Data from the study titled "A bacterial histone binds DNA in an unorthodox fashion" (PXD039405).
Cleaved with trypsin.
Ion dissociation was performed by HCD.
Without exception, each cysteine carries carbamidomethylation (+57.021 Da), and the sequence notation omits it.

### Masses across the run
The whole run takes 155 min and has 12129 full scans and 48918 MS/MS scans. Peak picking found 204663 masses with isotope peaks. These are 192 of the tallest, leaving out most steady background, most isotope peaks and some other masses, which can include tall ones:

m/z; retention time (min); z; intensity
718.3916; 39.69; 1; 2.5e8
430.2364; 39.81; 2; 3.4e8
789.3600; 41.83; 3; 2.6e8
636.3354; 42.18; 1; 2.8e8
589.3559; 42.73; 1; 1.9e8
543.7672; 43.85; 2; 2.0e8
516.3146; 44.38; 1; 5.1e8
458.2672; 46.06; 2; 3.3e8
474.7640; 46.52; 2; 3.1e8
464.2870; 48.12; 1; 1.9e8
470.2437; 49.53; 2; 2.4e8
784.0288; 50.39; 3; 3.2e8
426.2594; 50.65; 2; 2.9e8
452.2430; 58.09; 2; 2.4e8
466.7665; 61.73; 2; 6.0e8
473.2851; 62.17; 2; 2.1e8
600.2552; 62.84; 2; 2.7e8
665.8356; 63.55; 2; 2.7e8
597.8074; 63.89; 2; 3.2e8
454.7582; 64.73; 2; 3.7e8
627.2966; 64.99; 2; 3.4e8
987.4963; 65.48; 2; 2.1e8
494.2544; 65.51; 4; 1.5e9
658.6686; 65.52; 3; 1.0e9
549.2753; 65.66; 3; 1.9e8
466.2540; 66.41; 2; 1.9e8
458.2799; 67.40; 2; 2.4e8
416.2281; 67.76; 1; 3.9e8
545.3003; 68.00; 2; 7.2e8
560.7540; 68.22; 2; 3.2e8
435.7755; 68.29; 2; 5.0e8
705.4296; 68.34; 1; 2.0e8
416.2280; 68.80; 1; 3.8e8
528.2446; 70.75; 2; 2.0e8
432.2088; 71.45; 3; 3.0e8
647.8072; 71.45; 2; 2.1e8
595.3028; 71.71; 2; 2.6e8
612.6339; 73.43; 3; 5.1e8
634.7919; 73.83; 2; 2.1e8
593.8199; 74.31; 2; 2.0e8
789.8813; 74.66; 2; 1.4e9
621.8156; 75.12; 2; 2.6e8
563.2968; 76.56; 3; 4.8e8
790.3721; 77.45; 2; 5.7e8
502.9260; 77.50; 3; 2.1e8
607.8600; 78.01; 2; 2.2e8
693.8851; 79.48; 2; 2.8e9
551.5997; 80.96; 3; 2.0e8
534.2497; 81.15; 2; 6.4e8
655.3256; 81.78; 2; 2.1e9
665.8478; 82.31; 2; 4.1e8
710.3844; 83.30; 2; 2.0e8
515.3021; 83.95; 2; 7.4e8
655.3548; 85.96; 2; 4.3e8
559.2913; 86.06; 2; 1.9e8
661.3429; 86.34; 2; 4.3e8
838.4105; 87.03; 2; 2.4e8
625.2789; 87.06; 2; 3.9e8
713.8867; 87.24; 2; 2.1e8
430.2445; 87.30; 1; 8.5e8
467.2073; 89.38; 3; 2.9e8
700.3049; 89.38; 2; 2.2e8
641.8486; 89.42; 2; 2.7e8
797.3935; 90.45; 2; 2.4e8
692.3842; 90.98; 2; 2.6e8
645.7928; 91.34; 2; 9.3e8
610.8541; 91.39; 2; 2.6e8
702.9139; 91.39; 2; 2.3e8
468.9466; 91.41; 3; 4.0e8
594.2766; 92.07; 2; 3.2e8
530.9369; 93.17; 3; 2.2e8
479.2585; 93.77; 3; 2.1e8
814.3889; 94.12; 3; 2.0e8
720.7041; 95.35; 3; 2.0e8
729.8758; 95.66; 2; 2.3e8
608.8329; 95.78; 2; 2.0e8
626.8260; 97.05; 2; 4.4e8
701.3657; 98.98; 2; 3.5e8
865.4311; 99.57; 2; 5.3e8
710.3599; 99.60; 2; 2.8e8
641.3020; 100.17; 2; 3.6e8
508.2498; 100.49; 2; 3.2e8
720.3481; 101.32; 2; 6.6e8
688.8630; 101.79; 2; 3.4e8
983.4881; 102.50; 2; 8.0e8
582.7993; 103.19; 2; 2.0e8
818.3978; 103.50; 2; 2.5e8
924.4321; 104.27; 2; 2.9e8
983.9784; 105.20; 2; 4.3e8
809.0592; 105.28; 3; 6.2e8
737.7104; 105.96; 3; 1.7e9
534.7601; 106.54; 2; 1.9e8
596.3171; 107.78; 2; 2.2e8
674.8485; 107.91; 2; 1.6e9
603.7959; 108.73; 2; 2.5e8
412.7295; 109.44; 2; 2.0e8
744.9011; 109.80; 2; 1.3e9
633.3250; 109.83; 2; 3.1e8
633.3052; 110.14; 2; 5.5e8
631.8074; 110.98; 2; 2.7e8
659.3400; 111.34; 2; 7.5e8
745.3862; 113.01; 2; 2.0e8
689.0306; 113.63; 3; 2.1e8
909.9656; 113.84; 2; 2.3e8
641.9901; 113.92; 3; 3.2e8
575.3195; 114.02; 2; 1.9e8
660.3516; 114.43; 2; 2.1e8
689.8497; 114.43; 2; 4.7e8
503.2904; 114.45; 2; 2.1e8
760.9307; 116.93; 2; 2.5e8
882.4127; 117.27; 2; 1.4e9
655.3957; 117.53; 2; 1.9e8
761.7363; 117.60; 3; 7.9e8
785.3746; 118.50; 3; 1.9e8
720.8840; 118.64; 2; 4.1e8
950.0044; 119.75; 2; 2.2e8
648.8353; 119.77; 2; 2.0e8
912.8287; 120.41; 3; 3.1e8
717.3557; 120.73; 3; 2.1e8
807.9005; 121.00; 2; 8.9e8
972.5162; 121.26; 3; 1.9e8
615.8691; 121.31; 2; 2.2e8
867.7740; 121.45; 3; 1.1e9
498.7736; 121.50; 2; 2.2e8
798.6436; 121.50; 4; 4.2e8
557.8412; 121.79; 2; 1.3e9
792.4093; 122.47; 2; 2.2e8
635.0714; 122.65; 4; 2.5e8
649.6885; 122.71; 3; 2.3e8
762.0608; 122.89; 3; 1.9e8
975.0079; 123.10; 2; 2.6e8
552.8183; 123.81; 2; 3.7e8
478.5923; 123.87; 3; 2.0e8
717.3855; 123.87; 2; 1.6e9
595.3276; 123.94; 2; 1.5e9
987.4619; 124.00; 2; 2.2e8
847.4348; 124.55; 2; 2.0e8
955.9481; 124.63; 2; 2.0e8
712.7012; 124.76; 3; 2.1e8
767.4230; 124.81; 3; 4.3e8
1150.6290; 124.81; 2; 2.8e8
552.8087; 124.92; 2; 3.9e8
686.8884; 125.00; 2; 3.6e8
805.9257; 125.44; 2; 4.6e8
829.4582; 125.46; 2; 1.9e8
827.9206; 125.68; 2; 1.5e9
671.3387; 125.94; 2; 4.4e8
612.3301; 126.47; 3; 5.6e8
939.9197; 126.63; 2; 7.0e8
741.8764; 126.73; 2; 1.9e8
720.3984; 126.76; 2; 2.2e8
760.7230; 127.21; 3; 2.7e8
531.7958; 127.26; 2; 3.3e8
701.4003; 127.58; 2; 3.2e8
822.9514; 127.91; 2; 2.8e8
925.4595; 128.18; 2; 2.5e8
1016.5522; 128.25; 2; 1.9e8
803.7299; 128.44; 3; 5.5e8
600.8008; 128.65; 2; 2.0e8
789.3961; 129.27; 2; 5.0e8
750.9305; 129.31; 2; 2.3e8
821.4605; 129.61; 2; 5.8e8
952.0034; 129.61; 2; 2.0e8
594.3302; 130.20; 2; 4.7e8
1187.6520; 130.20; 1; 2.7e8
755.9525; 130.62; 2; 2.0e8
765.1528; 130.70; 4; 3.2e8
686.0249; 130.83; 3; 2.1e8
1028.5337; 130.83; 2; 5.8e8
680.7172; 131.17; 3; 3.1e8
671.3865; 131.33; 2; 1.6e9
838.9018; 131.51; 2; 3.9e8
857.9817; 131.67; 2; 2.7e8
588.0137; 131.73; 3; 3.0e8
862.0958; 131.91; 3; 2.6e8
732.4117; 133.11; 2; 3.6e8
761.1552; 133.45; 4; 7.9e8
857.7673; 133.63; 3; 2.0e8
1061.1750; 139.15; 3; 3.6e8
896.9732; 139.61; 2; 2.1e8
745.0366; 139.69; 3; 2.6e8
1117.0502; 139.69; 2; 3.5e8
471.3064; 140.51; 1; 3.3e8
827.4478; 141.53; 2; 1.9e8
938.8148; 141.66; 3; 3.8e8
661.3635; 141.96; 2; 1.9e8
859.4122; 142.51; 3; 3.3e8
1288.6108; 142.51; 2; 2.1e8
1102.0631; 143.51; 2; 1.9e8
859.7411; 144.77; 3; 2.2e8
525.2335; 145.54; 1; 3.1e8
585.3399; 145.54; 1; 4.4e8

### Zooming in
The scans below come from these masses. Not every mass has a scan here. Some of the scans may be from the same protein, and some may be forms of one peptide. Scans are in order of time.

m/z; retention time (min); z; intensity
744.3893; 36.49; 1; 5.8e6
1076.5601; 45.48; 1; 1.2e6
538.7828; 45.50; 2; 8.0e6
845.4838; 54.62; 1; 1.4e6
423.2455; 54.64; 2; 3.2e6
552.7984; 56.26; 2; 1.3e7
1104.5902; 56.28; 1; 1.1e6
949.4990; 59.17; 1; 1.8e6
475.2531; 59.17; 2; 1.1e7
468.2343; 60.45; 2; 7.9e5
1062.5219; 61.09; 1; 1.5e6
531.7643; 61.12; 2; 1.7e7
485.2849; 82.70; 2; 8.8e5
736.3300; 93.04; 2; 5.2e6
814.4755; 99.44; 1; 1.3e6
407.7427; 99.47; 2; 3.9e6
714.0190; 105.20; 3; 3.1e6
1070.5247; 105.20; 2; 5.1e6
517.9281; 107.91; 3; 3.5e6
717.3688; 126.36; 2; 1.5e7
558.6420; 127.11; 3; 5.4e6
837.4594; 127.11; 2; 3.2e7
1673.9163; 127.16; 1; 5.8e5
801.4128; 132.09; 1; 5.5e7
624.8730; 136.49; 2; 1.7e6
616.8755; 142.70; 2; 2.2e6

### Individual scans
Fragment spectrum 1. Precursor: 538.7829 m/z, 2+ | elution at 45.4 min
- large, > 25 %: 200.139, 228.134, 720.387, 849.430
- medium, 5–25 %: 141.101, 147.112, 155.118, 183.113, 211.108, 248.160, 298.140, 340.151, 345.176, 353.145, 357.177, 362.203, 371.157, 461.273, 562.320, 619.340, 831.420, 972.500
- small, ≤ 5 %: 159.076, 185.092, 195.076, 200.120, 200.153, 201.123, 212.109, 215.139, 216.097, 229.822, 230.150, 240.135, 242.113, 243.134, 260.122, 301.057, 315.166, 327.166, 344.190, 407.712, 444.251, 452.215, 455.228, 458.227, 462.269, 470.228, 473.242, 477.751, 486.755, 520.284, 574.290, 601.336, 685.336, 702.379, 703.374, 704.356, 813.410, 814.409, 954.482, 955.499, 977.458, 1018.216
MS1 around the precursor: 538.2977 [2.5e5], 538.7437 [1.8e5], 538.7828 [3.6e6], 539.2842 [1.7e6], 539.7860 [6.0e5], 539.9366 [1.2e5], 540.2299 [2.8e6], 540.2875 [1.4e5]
Peptide: NLETGTVNTK
Probability: 0.99
Source protein: DNA topoisomerase (ATP-hydrolyzing) (top6A, Q6MJB7)
Peak labels:
| m/z | ion |
|---|---|
| 147.112 | y1 |
| 159.076 | internal TG |
| 183.113 | internal TV-H2O |
| 200.139 | a2 |
| 201.123 | internal TV |
| 211.108 | b2-NH3 |
| 212.109 | b2-NH3 13C |
| 215.139 | internal LE-CO |
| 216.097 | internal NT |
| 228.134 | b2 |
| 230.150 | y2-H2O |
| 242.113 | internal TGT-H2O |
| 243.134 | internal LE |
| 248.160 | y2 |
| 260.122 | internal TGT |
| 315.166 | internal TVN |
| 340.151 | b3-NH3 |
| 344.190 | y3-H2O |
| 345.176 | y3-NH3 |
| 357.177 | b3 |
| 362.203 | y3 |
| 458.227 | b4 |
| 461.273 | y4 |
| 562.320 | y5 |
| 619.340 | y6 |
| 702.379 | y7-H2O |
| 720.387 | y7 |
| 831.420 | y8-H2O |
| 849.430 | y8 |

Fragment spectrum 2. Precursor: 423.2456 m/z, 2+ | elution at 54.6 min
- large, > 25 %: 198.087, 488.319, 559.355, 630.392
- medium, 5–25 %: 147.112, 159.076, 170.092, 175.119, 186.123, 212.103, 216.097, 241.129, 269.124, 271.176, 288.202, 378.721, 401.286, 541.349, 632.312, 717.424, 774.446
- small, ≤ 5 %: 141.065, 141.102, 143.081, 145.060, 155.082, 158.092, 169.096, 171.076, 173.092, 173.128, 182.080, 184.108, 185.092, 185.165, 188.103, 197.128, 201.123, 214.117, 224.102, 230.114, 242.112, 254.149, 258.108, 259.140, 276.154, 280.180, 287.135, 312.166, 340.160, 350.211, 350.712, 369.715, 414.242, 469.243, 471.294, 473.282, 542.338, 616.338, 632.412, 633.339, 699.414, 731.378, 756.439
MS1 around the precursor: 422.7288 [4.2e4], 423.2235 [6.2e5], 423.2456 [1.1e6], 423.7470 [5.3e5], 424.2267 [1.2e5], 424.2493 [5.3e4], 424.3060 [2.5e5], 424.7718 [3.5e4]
Peptide: AGSAASLIR
Probability: 0.99
Source protein: DNA topoisomerase (ATP-hydrolyzing) (top6A, Q6MJB7)
Peak labels:
| m/z | ion |
|---|---|
| 141.065 | internal SA-H2O |
| 143.081 | internal AA |
| 145.060 | internal GS |
| 158.092 | y1-NH3 |
| 159.076 | internal SA |
| 173.128 | internal SL-CO |
| 175.119 | y1 |
| 188.103 | a3 |
| 198.087 | b3-H2O |
| 201.123 | internal SL |
| 212.103 | internal SAA-H2O |
| 216.097 | b3 |
| 230.114 | internal SAA |
| 259.140 | a4 |
| 269.124 | b4-H2O |
| 271.176 | y2-NH3 |
| 280.180 | y5++ |
| 287.135 | b4 |
| 288.202 | y2 |
| 340.160 | b5-H2O |
| 350.211 | y7-H2O++ |
| 378.721 | y8-H2O++ |
| 401.286 | y3 |
| 414.242 | precursor-H2O++ |
| 471.294 | y4-NH3 |
| 488.319 | y4 |
| 541.349 | y5-H2O |
| 559.355 | y5 |
| 630.392 | y6 |
| 699.414 | y7-H2O |
| 717.424 | y7 |
| 756.439 | y8-H2O |
| 774.446 | y8 |

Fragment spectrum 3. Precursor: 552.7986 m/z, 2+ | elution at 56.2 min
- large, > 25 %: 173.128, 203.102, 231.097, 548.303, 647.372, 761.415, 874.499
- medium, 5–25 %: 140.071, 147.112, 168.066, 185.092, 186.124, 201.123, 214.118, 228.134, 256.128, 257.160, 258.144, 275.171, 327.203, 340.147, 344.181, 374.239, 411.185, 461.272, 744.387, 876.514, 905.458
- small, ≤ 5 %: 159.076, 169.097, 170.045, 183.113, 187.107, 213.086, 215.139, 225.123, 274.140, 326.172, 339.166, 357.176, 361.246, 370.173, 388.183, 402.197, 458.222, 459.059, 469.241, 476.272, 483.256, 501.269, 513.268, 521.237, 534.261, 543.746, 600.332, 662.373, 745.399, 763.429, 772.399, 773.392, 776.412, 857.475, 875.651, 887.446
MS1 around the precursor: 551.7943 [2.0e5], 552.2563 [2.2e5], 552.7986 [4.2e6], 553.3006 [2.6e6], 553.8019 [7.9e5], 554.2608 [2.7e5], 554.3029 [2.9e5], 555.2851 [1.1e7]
Peptide: TELNVSSVQK
Probability: 0.99
Source protein: DNA topoisomerase (ATP-hydrolyzing) (top6A, Q6MJB7)
Peak labels:
| m/z | ion |
|---|---|
| 147.112 | y1 |
| 169.097 | internal VS-H2O |
| 186.124 | internal NV-CO |
| 187.107 | internal VS |
| 203.102 | a2 |
| 213.086 | b2-H2O |
| 214.118 | internal NV |
| 228.134 | internal LN |
| 231.097 | b2 |
| 256.128 | internal VSS-H2O |
| 257.160 | y2-H2O |
| 258.144 | y2-NH3 |
| 274.140 | internal VSS |
| 275.171 | y2 |
| 326.172 | b3-H2O |
| 327.203 | internal LNV |
| 339.166 | internal ELN-H2O |
| 344.181 | b3 |
| 357.176 | internal ELN |
| 374.239 | y3 |
| 388.183 | internal NVSS |
| 402.197 | internal SSVQ |
| 458.222 | b4 |
| 461.272 | y4 |
| 548.303 | y5 |
| 647.372 | y6 |
| 744.387 | y7-NH3 |
| 761.415 | y7 |
| 857.475 | y8-NH3 |
| 874.499 | y8 |
Likely also present: TVENSVDTLK [z=2] - b2 201.123, y3 361.246, y4 476.272, y6 662.373, y7 776.412, y8 905.458

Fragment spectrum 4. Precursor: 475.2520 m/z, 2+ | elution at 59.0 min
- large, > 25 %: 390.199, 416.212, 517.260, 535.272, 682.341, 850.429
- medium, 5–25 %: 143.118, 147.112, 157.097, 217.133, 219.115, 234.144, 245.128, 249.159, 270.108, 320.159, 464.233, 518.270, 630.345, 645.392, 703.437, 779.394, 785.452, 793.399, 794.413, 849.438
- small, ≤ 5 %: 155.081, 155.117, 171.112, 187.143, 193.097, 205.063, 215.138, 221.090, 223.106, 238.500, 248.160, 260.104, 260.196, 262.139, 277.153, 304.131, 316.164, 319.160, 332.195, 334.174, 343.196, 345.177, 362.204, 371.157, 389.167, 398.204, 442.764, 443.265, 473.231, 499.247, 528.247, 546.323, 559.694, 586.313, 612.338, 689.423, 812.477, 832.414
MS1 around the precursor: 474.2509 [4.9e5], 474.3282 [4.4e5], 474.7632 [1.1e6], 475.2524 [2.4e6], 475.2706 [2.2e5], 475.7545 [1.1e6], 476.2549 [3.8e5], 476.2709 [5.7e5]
Peptide: VGYLTPGDK
Probability: 0.99
Source protein: DNA topoisomerase (ATP-hydrolyzing) (top6A, Q6MJB7)
Peak labels:
| m/z | ion |
|---|---|
| 147.112 | y1 |
| 155.081 | internal PG |
| 157.097 | b2 |
| 187.143 | internal LT-CO |
| 193.097 | internal GY-CO |
| 215.138 | internal LT |
| 221.090 | internal GY |
| 249.159 | internal YL-CO |
| 262.139 | y2 |
| 270.108 | internal PGD |
| 277.153 | internal YL |
| 319.160 | y3 |
| 320.159 | b3 |
| 334.174 | internal GYL |
| 371.157 | internal TPGD |
| 398.204 | y4-H2O |
| 416.212 | y4 |
| 499.247 | y5-H2O |
| 517.260 | y5 |
| 612.338 | y6-H2O |
| 630.345 | y6 |
| 793.399 | y7 |
| 832.414 | y8-H2O |
| 850.429 | y8 |

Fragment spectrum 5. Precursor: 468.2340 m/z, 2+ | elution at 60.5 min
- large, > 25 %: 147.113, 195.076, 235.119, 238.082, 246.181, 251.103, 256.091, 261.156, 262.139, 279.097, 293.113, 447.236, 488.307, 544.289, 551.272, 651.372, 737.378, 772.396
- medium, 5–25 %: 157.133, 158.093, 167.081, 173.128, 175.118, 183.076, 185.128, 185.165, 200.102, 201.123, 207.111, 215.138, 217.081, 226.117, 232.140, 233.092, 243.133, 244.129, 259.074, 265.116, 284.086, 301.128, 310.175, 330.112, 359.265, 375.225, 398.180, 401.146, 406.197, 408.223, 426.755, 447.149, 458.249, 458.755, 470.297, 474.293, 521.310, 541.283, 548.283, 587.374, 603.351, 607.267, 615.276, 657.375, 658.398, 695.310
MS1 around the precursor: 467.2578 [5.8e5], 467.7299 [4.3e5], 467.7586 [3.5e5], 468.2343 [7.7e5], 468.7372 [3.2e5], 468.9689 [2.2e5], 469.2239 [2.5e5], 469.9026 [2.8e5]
Peptide: YDLPHYK
Probability: 0.99
Source protein: DNA topoisomerase (ATP-hydrolyzing) (top6A, Q6MJB7)
Peak labels:
| m/z | ion |
|---|---|
| 147.113 | y1 |
| 251.103 | a2 |
| 279.097 | b2 |
| 310.175 | y2 |
| 398.180 | internal PHY |
| 447.236 | y3 |
| 544.289 | y4 |
| 657.375 | y5 |
| 772.396 | y6 |

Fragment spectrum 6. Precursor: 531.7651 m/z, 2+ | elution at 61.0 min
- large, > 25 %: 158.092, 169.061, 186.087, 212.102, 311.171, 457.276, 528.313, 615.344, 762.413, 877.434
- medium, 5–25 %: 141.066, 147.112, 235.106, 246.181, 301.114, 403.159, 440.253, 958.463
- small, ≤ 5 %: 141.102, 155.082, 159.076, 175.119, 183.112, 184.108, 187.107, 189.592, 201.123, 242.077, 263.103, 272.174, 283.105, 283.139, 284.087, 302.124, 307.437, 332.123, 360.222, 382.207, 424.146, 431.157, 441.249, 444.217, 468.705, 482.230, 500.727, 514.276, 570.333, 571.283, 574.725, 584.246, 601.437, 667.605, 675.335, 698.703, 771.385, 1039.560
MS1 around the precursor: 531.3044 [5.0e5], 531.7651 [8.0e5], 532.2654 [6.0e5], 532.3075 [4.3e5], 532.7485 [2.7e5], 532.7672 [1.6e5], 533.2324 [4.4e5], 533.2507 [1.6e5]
Peptide: NADFSAPNVK
Probability: 0.99
Source protein: DNA topoisomerase (ATP-hydrolyzing) (top6A, Q6MJB7)
Peak labels:
| m/z | ion |
|---|---|
| 141.066 | internal SA-H2O |
| 147.112 | y1 |
| 158.092 | a2 |
| 159.076 | internal SA |
| 169.061 | b2-NH3 |
| 184.108 | internal PN-CO |
| 186.087 | b2 |
| 212.102 | internal PN |
| 235.106 | internal FS |
| 246.181 | y2 |
| 263.103 | internal DF |
| 283.105 | b3-H2O |
| 283.139 | internal APN |
| 284.087 | b3-NH3 |
| 301.114 | b3 |
| 311.171 | internal PNV |
| 360.222 | y3 |
| 382.207 | internal APNV |
| 431.157 | b4-NH3 |
| 440.253 | y4-NH3 |
| 457.276 | y4 |
| 528.313 | y5 |
| 615.344 | y6 |
| 762.413 | y7 |
| 877.434 | y8 |

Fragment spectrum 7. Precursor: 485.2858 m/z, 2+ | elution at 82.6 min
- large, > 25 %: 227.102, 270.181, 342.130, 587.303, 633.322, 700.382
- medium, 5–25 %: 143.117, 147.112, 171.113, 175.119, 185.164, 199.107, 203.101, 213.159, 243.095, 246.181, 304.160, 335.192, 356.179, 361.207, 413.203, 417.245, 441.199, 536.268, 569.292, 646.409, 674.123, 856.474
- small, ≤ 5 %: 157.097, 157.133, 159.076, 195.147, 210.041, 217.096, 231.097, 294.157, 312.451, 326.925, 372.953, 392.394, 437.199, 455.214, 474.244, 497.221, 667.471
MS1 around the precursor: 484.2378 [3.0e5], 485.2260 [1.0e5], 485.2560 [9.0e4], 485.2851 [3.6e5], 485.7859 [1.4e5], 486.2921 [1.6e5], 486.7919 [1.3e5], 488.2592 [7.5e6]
Peptide: LGVLPEDVK
Probability: 0.99
Source protein: DNA topoisomerase (ATP-hydrolyzing) (top6A, Q6MJB7)
Peak labels:
| m/z | ion |
|---|---|
| 143.117 | a2 |
| 147.112 | y1 |
| 157.097 | internal GV |
| 171.113 | b2 |
| 185.164 | internal VL-CO |
| 199.107 | internal PE-CO |
| 213.159 | internal VL |
| 227.102 | internal PE |
| 246.181 | y2 |
| 270.181 | b3 |
| 294.157 | y5++ |
| 342.130 | internal PED |
| 361.207 | y3 |
| 441.199 | internal PEDV |
| 455.214 | internal LPED |
| 569.292 | y5-H2O |
| 587.303 | y5 |
| 700.382 | y6 |
| 856.474 | y8 |

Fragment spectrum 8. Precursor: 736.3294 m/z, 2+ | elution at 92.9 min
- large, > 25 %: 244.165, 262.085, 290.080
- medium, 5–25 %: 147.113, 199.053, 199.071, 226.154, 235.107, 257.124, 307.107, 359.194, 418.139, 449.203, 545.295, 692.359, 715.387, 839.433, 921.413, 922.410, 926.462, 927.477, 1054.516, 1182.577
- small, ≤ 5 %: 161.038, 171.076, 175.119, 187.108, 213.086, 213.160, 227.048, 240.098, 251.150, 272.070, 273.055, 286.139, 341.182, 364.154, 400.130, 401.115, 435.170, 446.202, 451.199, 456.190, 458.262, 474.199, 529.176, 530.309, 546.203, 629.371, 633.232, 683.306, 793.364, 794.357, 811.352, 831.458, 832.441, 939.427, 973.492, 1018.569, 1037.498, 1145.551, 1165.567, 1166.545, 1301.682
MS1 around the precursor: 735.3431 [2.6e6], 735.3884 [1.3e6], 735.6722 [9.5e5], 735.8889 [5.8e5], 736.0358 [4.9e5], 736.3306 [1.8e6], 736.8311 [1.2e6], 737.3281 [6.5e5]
Peptide: CEQQSFFSVDPK
Probability: 0.99
Source protein: DNA topoisomerase (ATP-hydrolyzing) (top6A, Q6MJB7)
Peak labels:
| m/z | ion |
|---|---|
| 147.113 | y1 |
| 187.108 | internal SV |
| 213.086 | internal DP |
| 226.154 | y2-H2O |
| 235.107 | internal SF |
| 244.165 | y2 |
| 257.124 | internal QQ |
| 262.085 | a2 |
| 272.070 | b2-H2O |
| 290.080 | b2 |
| 341.182 | y3-H2O |
| 359.194 | y3 |
| 400.130 | b3-H2O |
| 401.115 | b3-NH3 |
| 418.139 | b3 |
| 449.203 | internal FSVD |
| 458.262 | y4 |
| 529.176 | b4-NH3 |
| 545.295 | y5 |
| 546.203 | b4 |
| 633.232 | b5 |
| 692.359 | y6 |
| 839.433 | y7 |
| 926.462 | y8 |
| 1037.498 | y9-NH3 |
| 1054.516 | y9 |
| 1165.567 | y10-NH3 |
| 1182.577 | y10 |

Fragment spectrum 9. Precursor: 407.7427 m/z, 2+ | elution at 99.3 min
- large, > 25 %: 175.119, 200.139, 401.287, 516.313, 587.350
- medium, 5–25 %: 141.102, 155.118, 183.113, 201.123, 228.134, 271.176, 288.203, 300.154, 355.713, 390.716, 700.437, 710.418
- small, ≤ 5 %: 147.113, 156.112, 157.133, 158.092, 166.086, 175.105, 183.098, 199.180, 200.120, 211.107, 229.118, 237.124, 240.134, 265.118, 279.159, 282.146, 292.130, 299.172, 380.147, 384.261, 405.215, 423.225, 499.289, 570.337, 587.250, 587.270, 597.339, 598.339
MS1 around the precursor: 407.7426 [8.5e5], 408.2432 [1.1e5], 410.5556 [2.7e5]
Peptide: NLADILR
Probability: 0.99
Source protein: DNA topoisomerase (ATP-hydrolyzing) (top6A, Q6MJB7)
Peak labels:
| m/z | ion |
|---|---|
| 158.092 | y1-NH3 |
| 175.119 | y1 |
| 200.139 | a2 |
| 201.123 | internal DI-CO |
| 211.107 | b2-NH3 |
| 228.134 | b2 |
| 229.118 | internal DI |
| 271.176 | a3 |
| 282.146 | b3-NH3 |
| 288.203 | y2 |
| 299.172 | b3 |
| 300.154 | internal LAD |
| 384.261 | y3-NH3 |
| 401.287 | y3 |
| 499.289 | y4-NH3 |
| 516.313 | y4 |
| 587.350 | y5 |
| 700.437 | y6 |

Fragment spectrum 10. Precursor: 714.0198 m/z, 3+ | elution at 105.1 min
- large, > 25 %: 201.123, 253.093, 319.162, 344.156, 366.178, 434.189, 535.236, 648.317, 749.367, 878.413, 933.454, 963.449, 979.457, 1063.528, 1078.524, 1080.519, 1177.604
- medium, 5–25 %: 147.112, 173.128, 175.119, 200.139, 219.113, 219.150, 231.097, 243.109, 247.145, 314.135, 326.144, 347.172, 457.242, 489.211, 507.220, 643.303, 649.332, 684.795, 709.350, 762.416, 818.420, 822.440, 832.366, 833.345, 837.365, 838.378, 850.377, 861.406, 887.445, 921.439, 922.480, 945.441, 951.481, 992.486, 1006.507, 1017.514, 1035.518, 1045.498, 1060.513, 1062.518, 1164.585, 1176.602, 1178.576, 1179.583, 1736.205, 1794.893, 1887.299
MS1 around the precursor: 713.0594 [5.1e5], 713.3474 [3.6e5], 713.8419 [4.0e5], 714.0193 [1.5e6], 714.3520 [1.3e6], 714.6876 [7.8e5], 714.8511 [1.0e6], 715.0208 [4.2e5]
Peptide: GGQTYSQQLVVTETLTDGDK
Probability: 0.99
Source protein: DNA topoisomerase (ATP-hydrolyzing) (top6A, Q6MJB7)
Peak labels:
| m/z | ion |
|---|---|
| 147.112 | y1 |
| 173.128 | internal VT-CO |
| 201.123 | internal VT |
| 231.097 | internal TE |
| 243.109 | b3 |
| 319.162 | y3 |
| 326.144 | b4-H2O |
| 344.156 | b4 |
| 366.178 | y7-H2O++ |
| 434.189 | y4 |
| 457.242 | internal SQQL |
| 489.211 | b5-H2O |
| 507.220 | b5 |
| 535.236 | y5 |
| 648.317 | y6 |
| 749.367 | y7 |
| 832.366 | b8-H2O |
| 833.345 | b8-NH3 |
| 850.377 | b8 |
| 878.413 | y8 |
| 945.441 | b9-H2O |
| 963.449 | b9 |
| 979.457 | y9 |
| 1045.498 | b10-NH3 |
| 1060.513 | y10-H2O |
| 1062.518 | b10 |
| 1078.524 | y10 |
| 1177.604 | y11 |

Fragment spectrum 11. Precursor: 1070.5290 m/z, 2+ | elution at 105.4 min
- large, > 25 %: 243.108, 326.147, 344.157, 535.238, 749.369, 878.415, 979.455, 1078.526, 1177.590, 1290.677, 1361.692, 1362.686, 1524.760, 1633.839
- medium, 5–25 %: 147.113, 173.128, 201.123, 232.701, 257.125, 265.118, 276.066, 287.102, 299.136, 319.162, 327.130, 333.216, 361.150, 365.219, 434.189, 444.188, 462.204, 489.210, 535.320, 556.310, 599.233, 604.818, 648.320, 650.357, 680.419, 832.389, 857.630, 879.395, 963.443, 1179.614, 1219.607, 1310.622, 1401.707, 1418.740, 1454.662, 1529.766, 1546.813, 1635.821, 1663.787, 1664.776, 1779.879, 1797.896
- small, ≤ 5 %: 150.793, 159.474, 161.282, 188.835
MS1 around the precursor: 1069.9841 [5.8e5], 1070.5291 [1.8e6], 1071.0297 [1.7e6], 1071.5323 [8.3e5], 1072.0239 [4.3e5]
The same neutral mass as scan 10, in a different charge state and at about the same time. The peaks in common include scan 10's y4, y5, y6, y7, y8, y9, y10 and y11.
Peptide: GGQTYSQQLVVTETLTDGDK
Probability: 0.99
Source protein: DNA topoisomerase (ATP-hydrolyzing) (top6A, Q6MJB7)
Peak labels:
| m/z | ion |
|---|---|
| 147.113 | y1 |
| 173.128 | internal VT-CO |
| 201.123 | internal VT |
| 243.108 | b3 |
| 257.125 | internal QQ |
| 265.118 | internal TY |
| 319.162 | y3 |
| 326.147 | b4-H2O |
| 327.130 | b4-NH3 |
| 344.157 | b4 |
| 434.189 | y4 |
| 489.210 | b5-H2O |
| 535.238 | y5 |
| 648.320 | y6 |
| 749.369 | y7 |
| 878.415 | y8 |
| 963.443 | b9 |
| 979.455 | y9 |
| 1078.526 | y10 |
| 1177.590 | y11 |
| 1290.677 | y12 |
| 1401.707 | y13-NH3 |
| 1418.740 | y13 |
| 1529.766 | y14-NH3 |
| 1546.813 | y14 |
| 1633.839 | y15 |
| 1779.879 | y16-NH3 |

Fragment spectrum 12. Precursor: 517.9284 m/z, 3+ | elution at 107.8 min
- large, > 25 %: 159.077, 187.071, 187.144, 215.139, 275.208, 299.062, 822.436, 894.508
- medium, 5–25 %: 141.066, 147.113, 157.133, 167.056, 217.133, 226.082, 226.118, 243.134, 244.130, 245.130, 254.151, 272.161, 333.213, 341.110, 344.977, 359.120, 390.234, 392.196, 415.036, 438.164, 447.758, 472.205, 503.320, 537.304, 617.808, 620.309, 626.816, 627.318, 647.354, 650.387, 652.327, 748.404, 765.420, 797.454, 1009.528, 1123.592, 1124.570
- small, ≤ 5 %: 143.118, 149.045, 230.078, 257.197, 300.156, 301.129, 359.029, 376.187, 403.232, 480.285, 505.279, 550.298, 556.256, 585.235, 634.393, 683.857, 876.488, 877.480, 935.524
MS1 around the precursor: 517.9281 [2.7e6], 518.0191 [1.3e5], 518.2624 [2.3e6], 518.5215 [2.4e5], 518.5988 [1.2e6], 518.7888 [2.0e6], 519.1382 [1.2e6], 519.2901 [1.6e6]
Peptide: DALENDPFFLDKK
Probability: 0.99
Source protein: DNA topoisomerase (ATP-hydrolyzing) (top6A, Q6MJB7)
Peak labels:
| m/z | ion |
|---|---|
| 147.113 | y1 |
| 159.077 | a2 |
| 187.071 | b2 |
| 257.197 | y2-H2O |
| 272.161 | a3 |
| 275.208 | y2 |
| 300.156 | b3 |
| 341.110 | internal END-H2O |
| 359.120 | internal END |
| 376.187 | internal FLD |
| 390.234 | y3 |
| 392.196 | internal PFF |
| 447.758 | y7++ |
| 472.205 | internal LEND |
| 503.320 | y4 |
| 505.279 | internal PFFL |
| 617.808 | y10-H2O++ |
| 620.309 | internal PFFLD |
| 626.816 | y10++ |
| 627.318 | y10++ 13C |
| 650.387 | y5 |
| 748.404 | internal PFFLDK |
| 797.454 | y6 |
| 876.488 | y7-H2O |
| 877.480 | y7-NH3 |
| 894.508 | y7 |
| 1009.528 | y8 |
| 1123.592 | y9 |

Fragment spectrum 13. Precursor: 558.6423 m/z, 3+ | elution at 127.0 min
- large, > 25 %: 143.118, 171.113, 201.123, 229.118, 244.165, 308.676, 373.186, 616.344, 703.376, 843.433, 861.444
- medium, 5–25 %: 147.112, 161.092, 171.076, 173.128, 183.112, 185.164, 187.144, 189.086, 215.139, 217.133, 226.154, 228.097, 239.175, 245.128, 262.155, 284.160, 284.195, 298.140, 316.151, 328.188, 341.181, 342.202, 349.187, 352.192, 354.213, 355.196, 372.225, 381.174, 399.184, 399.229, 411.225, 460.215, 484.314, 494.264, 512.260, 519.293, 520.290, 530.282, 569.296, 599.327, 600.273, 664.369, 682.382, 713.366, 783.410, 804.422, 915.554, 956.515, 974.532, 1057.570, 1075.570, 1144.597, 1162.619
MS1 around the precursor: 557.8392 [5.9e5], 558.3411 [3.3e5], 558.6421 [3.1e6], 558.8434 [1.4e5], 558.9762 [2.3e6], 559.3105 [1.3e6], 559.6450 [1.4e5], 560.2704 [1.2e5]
Peptide: AVIDLSTLGTSPFQPK
Probability: 0.99
Source protein: DNA topoisomerase (ATP-hydrolyzing) (top6A, Q6MJB7)
Peak labels:
| m/z | ion |
|---|---|
| 143.118 | a2 |
| 147.112 | y1 |
| 161.092 | internal ST-CO |
| 171.076 | internal ST-H2O |
| 171.113 | b2 |
| 173.128 | internal LS-CO |
| 183.112 | internal LS-H2O |
| 187.144 | internal TL-CO |
| 189.086 | internal ST |
| 201.123 | internal LS |
| 215.139 | internal TL |
| 217.133 | internal PF-CO |
| 226.154 | y2-H2O |
| 229.118 | internal ID |
| 244.165 | y2 |
| 245.128 | internal PF |
| 284.195 | b3 |
| 298.140 | internal DLS-H2O |
| 308.676 | y5++ |
| 316.151 | internal DLS |
| 328.188 | internal VID |
| 342.202 | internal IDL |
| 352.192 | y6++ |
| 354.213 | y3-H2O |
| 355.196 | y3-NH3 |
| 372.225 | y3 |
| 373.186 | internal PFQ |
| 399.229 | b4 |
| 460.215 | internal SPFQ |
| 519.293 | y4 |
| 599.327 | y5-NH3 |
| 616.344 | y5 |
| 682.382 | b7-H2O |
| 703.376 | y6 |
| 804.422 | y7 |
| 843.433 | y8-H2O |
| 861.444 | y8 |
| 956.515 | y9-H2O |
| 974.532 | y9 |
| 1057.570 | y10-H2O |
| 1075.570 | y10 |
| 1144.597 | y11-H2O |
| 1162.619 | y11 |

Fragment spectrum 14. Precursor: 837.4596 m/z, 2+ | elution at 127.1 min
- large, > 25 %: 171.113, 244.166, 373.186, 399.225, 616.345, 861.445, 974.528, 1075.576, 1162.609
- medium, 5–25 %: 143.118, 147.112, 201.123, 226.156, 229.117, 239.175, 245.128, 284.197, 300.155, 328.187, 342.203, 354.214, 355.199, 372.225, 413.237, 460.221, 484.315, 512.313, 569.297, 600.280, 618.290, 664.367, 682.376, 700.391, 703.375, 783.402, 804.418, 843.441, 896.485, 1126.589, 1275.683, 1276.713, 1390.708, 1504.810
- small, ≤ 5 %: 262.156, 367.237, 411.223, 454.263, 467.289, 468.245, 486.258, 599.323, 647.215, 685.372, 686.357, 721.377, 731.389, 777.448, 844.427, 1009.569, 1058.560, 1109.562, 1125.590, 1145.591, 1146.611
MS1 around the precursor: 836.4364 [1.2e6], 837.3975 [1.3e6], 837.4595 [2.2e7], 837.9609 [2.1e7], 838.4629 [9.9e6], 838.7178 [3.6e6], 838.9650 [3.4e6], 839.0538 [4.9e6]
Same neutral mass as scan 13, at another charge and at about the same time. Shared peaks include scan 13's y3, y5, y6, y7, y8, y9, y10 and y11.
Peptide: AVIDLSTLGTSPFQPK
Probability: 0.99
Source protein: DNA topoisomerase (ATP-hydrolyzing) (top6A, Q6MJB7)
Peak labels:
| m/z | ion |
|---|---|
| 143.118 | a2 |
| 147.112 | y1 |
| 171.113 | b2 |
| 201.123 | internal LS |
| 226.156 | y2-H2O |
| 229.117 | internal ID |
| 244.166 | y2 |
| 245.128 | internal PF |
| 284.197 | b3 |
| 328.187 | internal VID |
| 342.203 | internal IDL |
| 354.214 | y3-H2O |
| 355.199 | y3-NH3 |
| 372.225 | y3 |
| 373.186 | internal PFQ |
| 399.225 | b4 |
| 460.221 | internal SPFQ |
| 484.315 | a5 |
| 512.313 | b5 |
| 599.323 | y5-NH3 |
| 616.345 | y5 |
| 682.376 | b7-H2O |
| 685.372 | y6-H2O |
| 686.357 | y6-NH3 |
| 700.391 | b7 |
| 703.375 | y6 |
| 804.418 | y7 |
| 843.441 | y8-H2O |
| 844.427 | y8-NH3 |
| 861.445 | y8 |
| 974.528 | y9 |
| 1058.560 | b11 |
| 1075.576 | y10 |
| 1145.591 | y11-NH3 |
| 1162.609 | y11 |
| 1275.683 | y12 |
| 1390.708 | y13 |

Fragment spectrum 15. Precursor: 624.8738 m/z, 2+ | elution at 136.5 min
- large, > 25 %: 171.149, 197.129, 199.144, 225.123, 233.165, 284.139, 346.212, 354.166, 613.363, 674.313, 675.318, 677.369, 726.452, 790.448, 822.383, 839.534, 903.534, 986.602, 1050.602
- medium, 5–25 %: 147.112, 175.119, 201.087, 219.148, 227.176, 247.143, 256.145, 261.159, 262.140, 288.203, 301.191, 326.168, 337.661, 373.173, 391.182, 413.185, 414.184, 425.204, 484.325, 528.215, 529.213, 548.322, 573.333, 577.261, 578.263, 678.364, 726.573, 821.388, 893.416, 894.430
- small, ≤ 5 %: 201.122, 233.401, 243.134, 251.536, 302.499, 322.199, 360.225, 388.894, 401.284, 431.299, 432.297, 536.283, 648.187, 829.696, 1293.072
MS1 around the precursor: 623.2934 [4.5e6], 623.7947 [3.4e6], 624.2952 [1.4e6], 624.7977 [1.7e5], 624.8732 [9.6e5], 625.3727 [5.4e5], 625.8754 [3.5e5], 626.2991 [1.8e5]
Peptide: VVFLLEM(ox)LLR
Probability: 0.99
Source protein: DNA topoisomerase (ATP-hydrolyzing) (top6A, Q6MJB7)
Peak labels:
| m/z | ion |
|---|---|
| 171.149 | a2 |
| 175.119 | y1 |
| 199.144 | b2 |
| 288.203 | y2 |
| 346.212 | b3 |
| 360.225 | internal VFL |
| 401.284 | y3 |
| 484.325 | y4-CH4SO |
| 548.322 | y4 |
| 613.363 | y5-CH4SO |
| 677.369 | y5 |
| 726.452 | y6-CH4SO |
| 790.448 | y6 |
| 839.534 | y7-CH4SO |
| 903.534 | y7 |
| 986.602 | y8-CH4SO |
| 1050.602 | y8 |

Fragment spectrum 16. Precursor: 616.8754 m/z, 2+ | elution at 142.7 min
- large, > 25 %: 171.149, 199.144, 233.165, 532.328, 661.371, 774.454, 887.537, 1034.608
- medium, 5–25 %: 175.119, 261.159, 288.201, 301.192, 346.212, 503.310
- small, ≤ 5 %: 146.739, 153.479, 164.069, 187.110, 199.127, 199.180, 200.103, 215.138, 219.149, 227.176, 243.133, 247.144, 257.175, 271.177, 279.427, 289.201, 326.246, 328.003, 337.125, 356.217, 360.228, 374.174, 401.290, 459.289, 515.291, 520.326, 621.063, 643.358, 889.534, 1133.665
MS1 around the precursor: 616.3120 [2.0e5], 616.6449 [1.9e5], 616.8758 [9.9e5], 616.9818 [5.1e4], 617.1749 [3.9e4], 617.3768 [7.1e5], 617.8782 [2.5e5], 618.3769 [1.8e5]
Against scan 15, this peptide measures about 16.00 Da lighter. Recurring here: scan 15's b2, b3, y1, y2 and y3. Shifted by that mass: scan 15's y4 to 532.328, y5 to 661.371, y6 to 774.454, y7 to 887.537, y8 to 1034.608.
Peptide: VVFLLEMLLR
Probability: 0.99
Source protein: DNA topoisomerase (ATP-hydrolyzing) (top6A, Q6MJB7)
Peak labels:
| m/z | ion |
|---|---|
| 171.149 | a2 |
| 175.119 | y1 |
| 199.144 | b2 |
| 199.180 | internal LL-CO |
| 215.138 | internal LE-CO |
| 219.149 | internal VF-CO |
| 227.176 | internal LL |
| 233.165 | internal FL-CO |
| 243.133 | internal LE |
| 247.144 | internal VF |
| 261.159 | internal FL |
| 271.177 | y2-NH3 |
| 288.201 | y2 |
| 346.212 | b3 |
| 356.217 | internal LLE |
| 360.228 | internal VFL |
| 374.174 | internal LEM |
| 401.290 | y3 |
| 532.328 | y4 |
| 643.358 | y5-H2O |
| 661.371 | y5 |
| 774.454 | y6 |
| 887.537 | y7 |
| 1034.608 | y8 |
| 1133.665 | y9 |

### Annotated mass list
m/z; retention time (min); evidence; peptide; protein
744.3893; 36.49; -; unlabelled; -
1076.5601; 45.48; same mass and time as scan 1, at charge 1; NLETGTVNTK; top6A
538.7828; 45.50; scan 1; NLETGTVNTK; top6A
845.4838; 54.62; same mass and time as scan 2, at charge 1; AGSAASLIR; top6A
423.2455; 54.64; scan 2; AGSAASLIR; top6A
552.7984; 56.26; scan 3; TELNVSSVQK; top6A
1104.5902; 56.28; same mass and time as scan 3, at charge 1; TELNVSSVQK; top6A
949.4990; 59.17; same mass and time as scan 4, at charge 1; VGYLTPGDK; top6A
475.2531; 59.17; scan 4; VGYLTPGDK; top6A
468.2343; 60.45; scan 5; YDLPHYK; top6A
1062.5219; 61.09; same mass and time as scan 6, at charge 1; NADFSAPNVK; top6A
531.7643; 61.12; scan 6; NADFSAPNVK; top6A
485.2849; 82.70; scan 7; LGVLPEDVK; top6A
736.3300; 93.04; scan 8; CEQQSFFSVDPK; top6A
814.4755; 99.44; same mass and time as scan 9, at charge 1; NLADILR; top6A
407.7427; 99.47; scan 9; NLADILR; top6A
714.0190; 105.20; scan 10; GGQTYSQQLVVTETLTDGDK; top6A
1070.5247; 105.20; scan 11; GGQTYSQQLVVTETLTDGDK; top6A
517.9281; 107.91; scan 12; DALENDPFFLDKK; top6A
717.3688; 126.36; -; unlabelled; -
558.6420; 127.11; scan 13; AVIDLSTLGTSPFQPK; top6A
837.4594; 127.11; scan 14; AVIDLSTLGTSPFQPK; top6A
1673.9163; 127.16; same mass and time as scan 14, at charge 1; AVIDLSTLGTSPFQPK; top6A
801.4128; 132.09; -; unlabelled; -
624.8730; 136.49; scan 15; VVFLLEM(ox)LLR; top6A
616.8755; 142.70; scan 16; VVFLLEMLLR; top6A

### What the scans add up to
- Scans 1, 2, 3, 4, 5, 6, 7, 8, 9, 10, 11, 12, 13, 14, 15 and 16: 13 peptides of DNA topoisomerase (ATP-hydrolyzing) (top6A, Q6MJB7). These scans cover residues 53-61, 65-74, 78-97, 151-186, 274-292, 294-302, 304-310, 327-339, 342-348 and 357-368 of its 387 residues.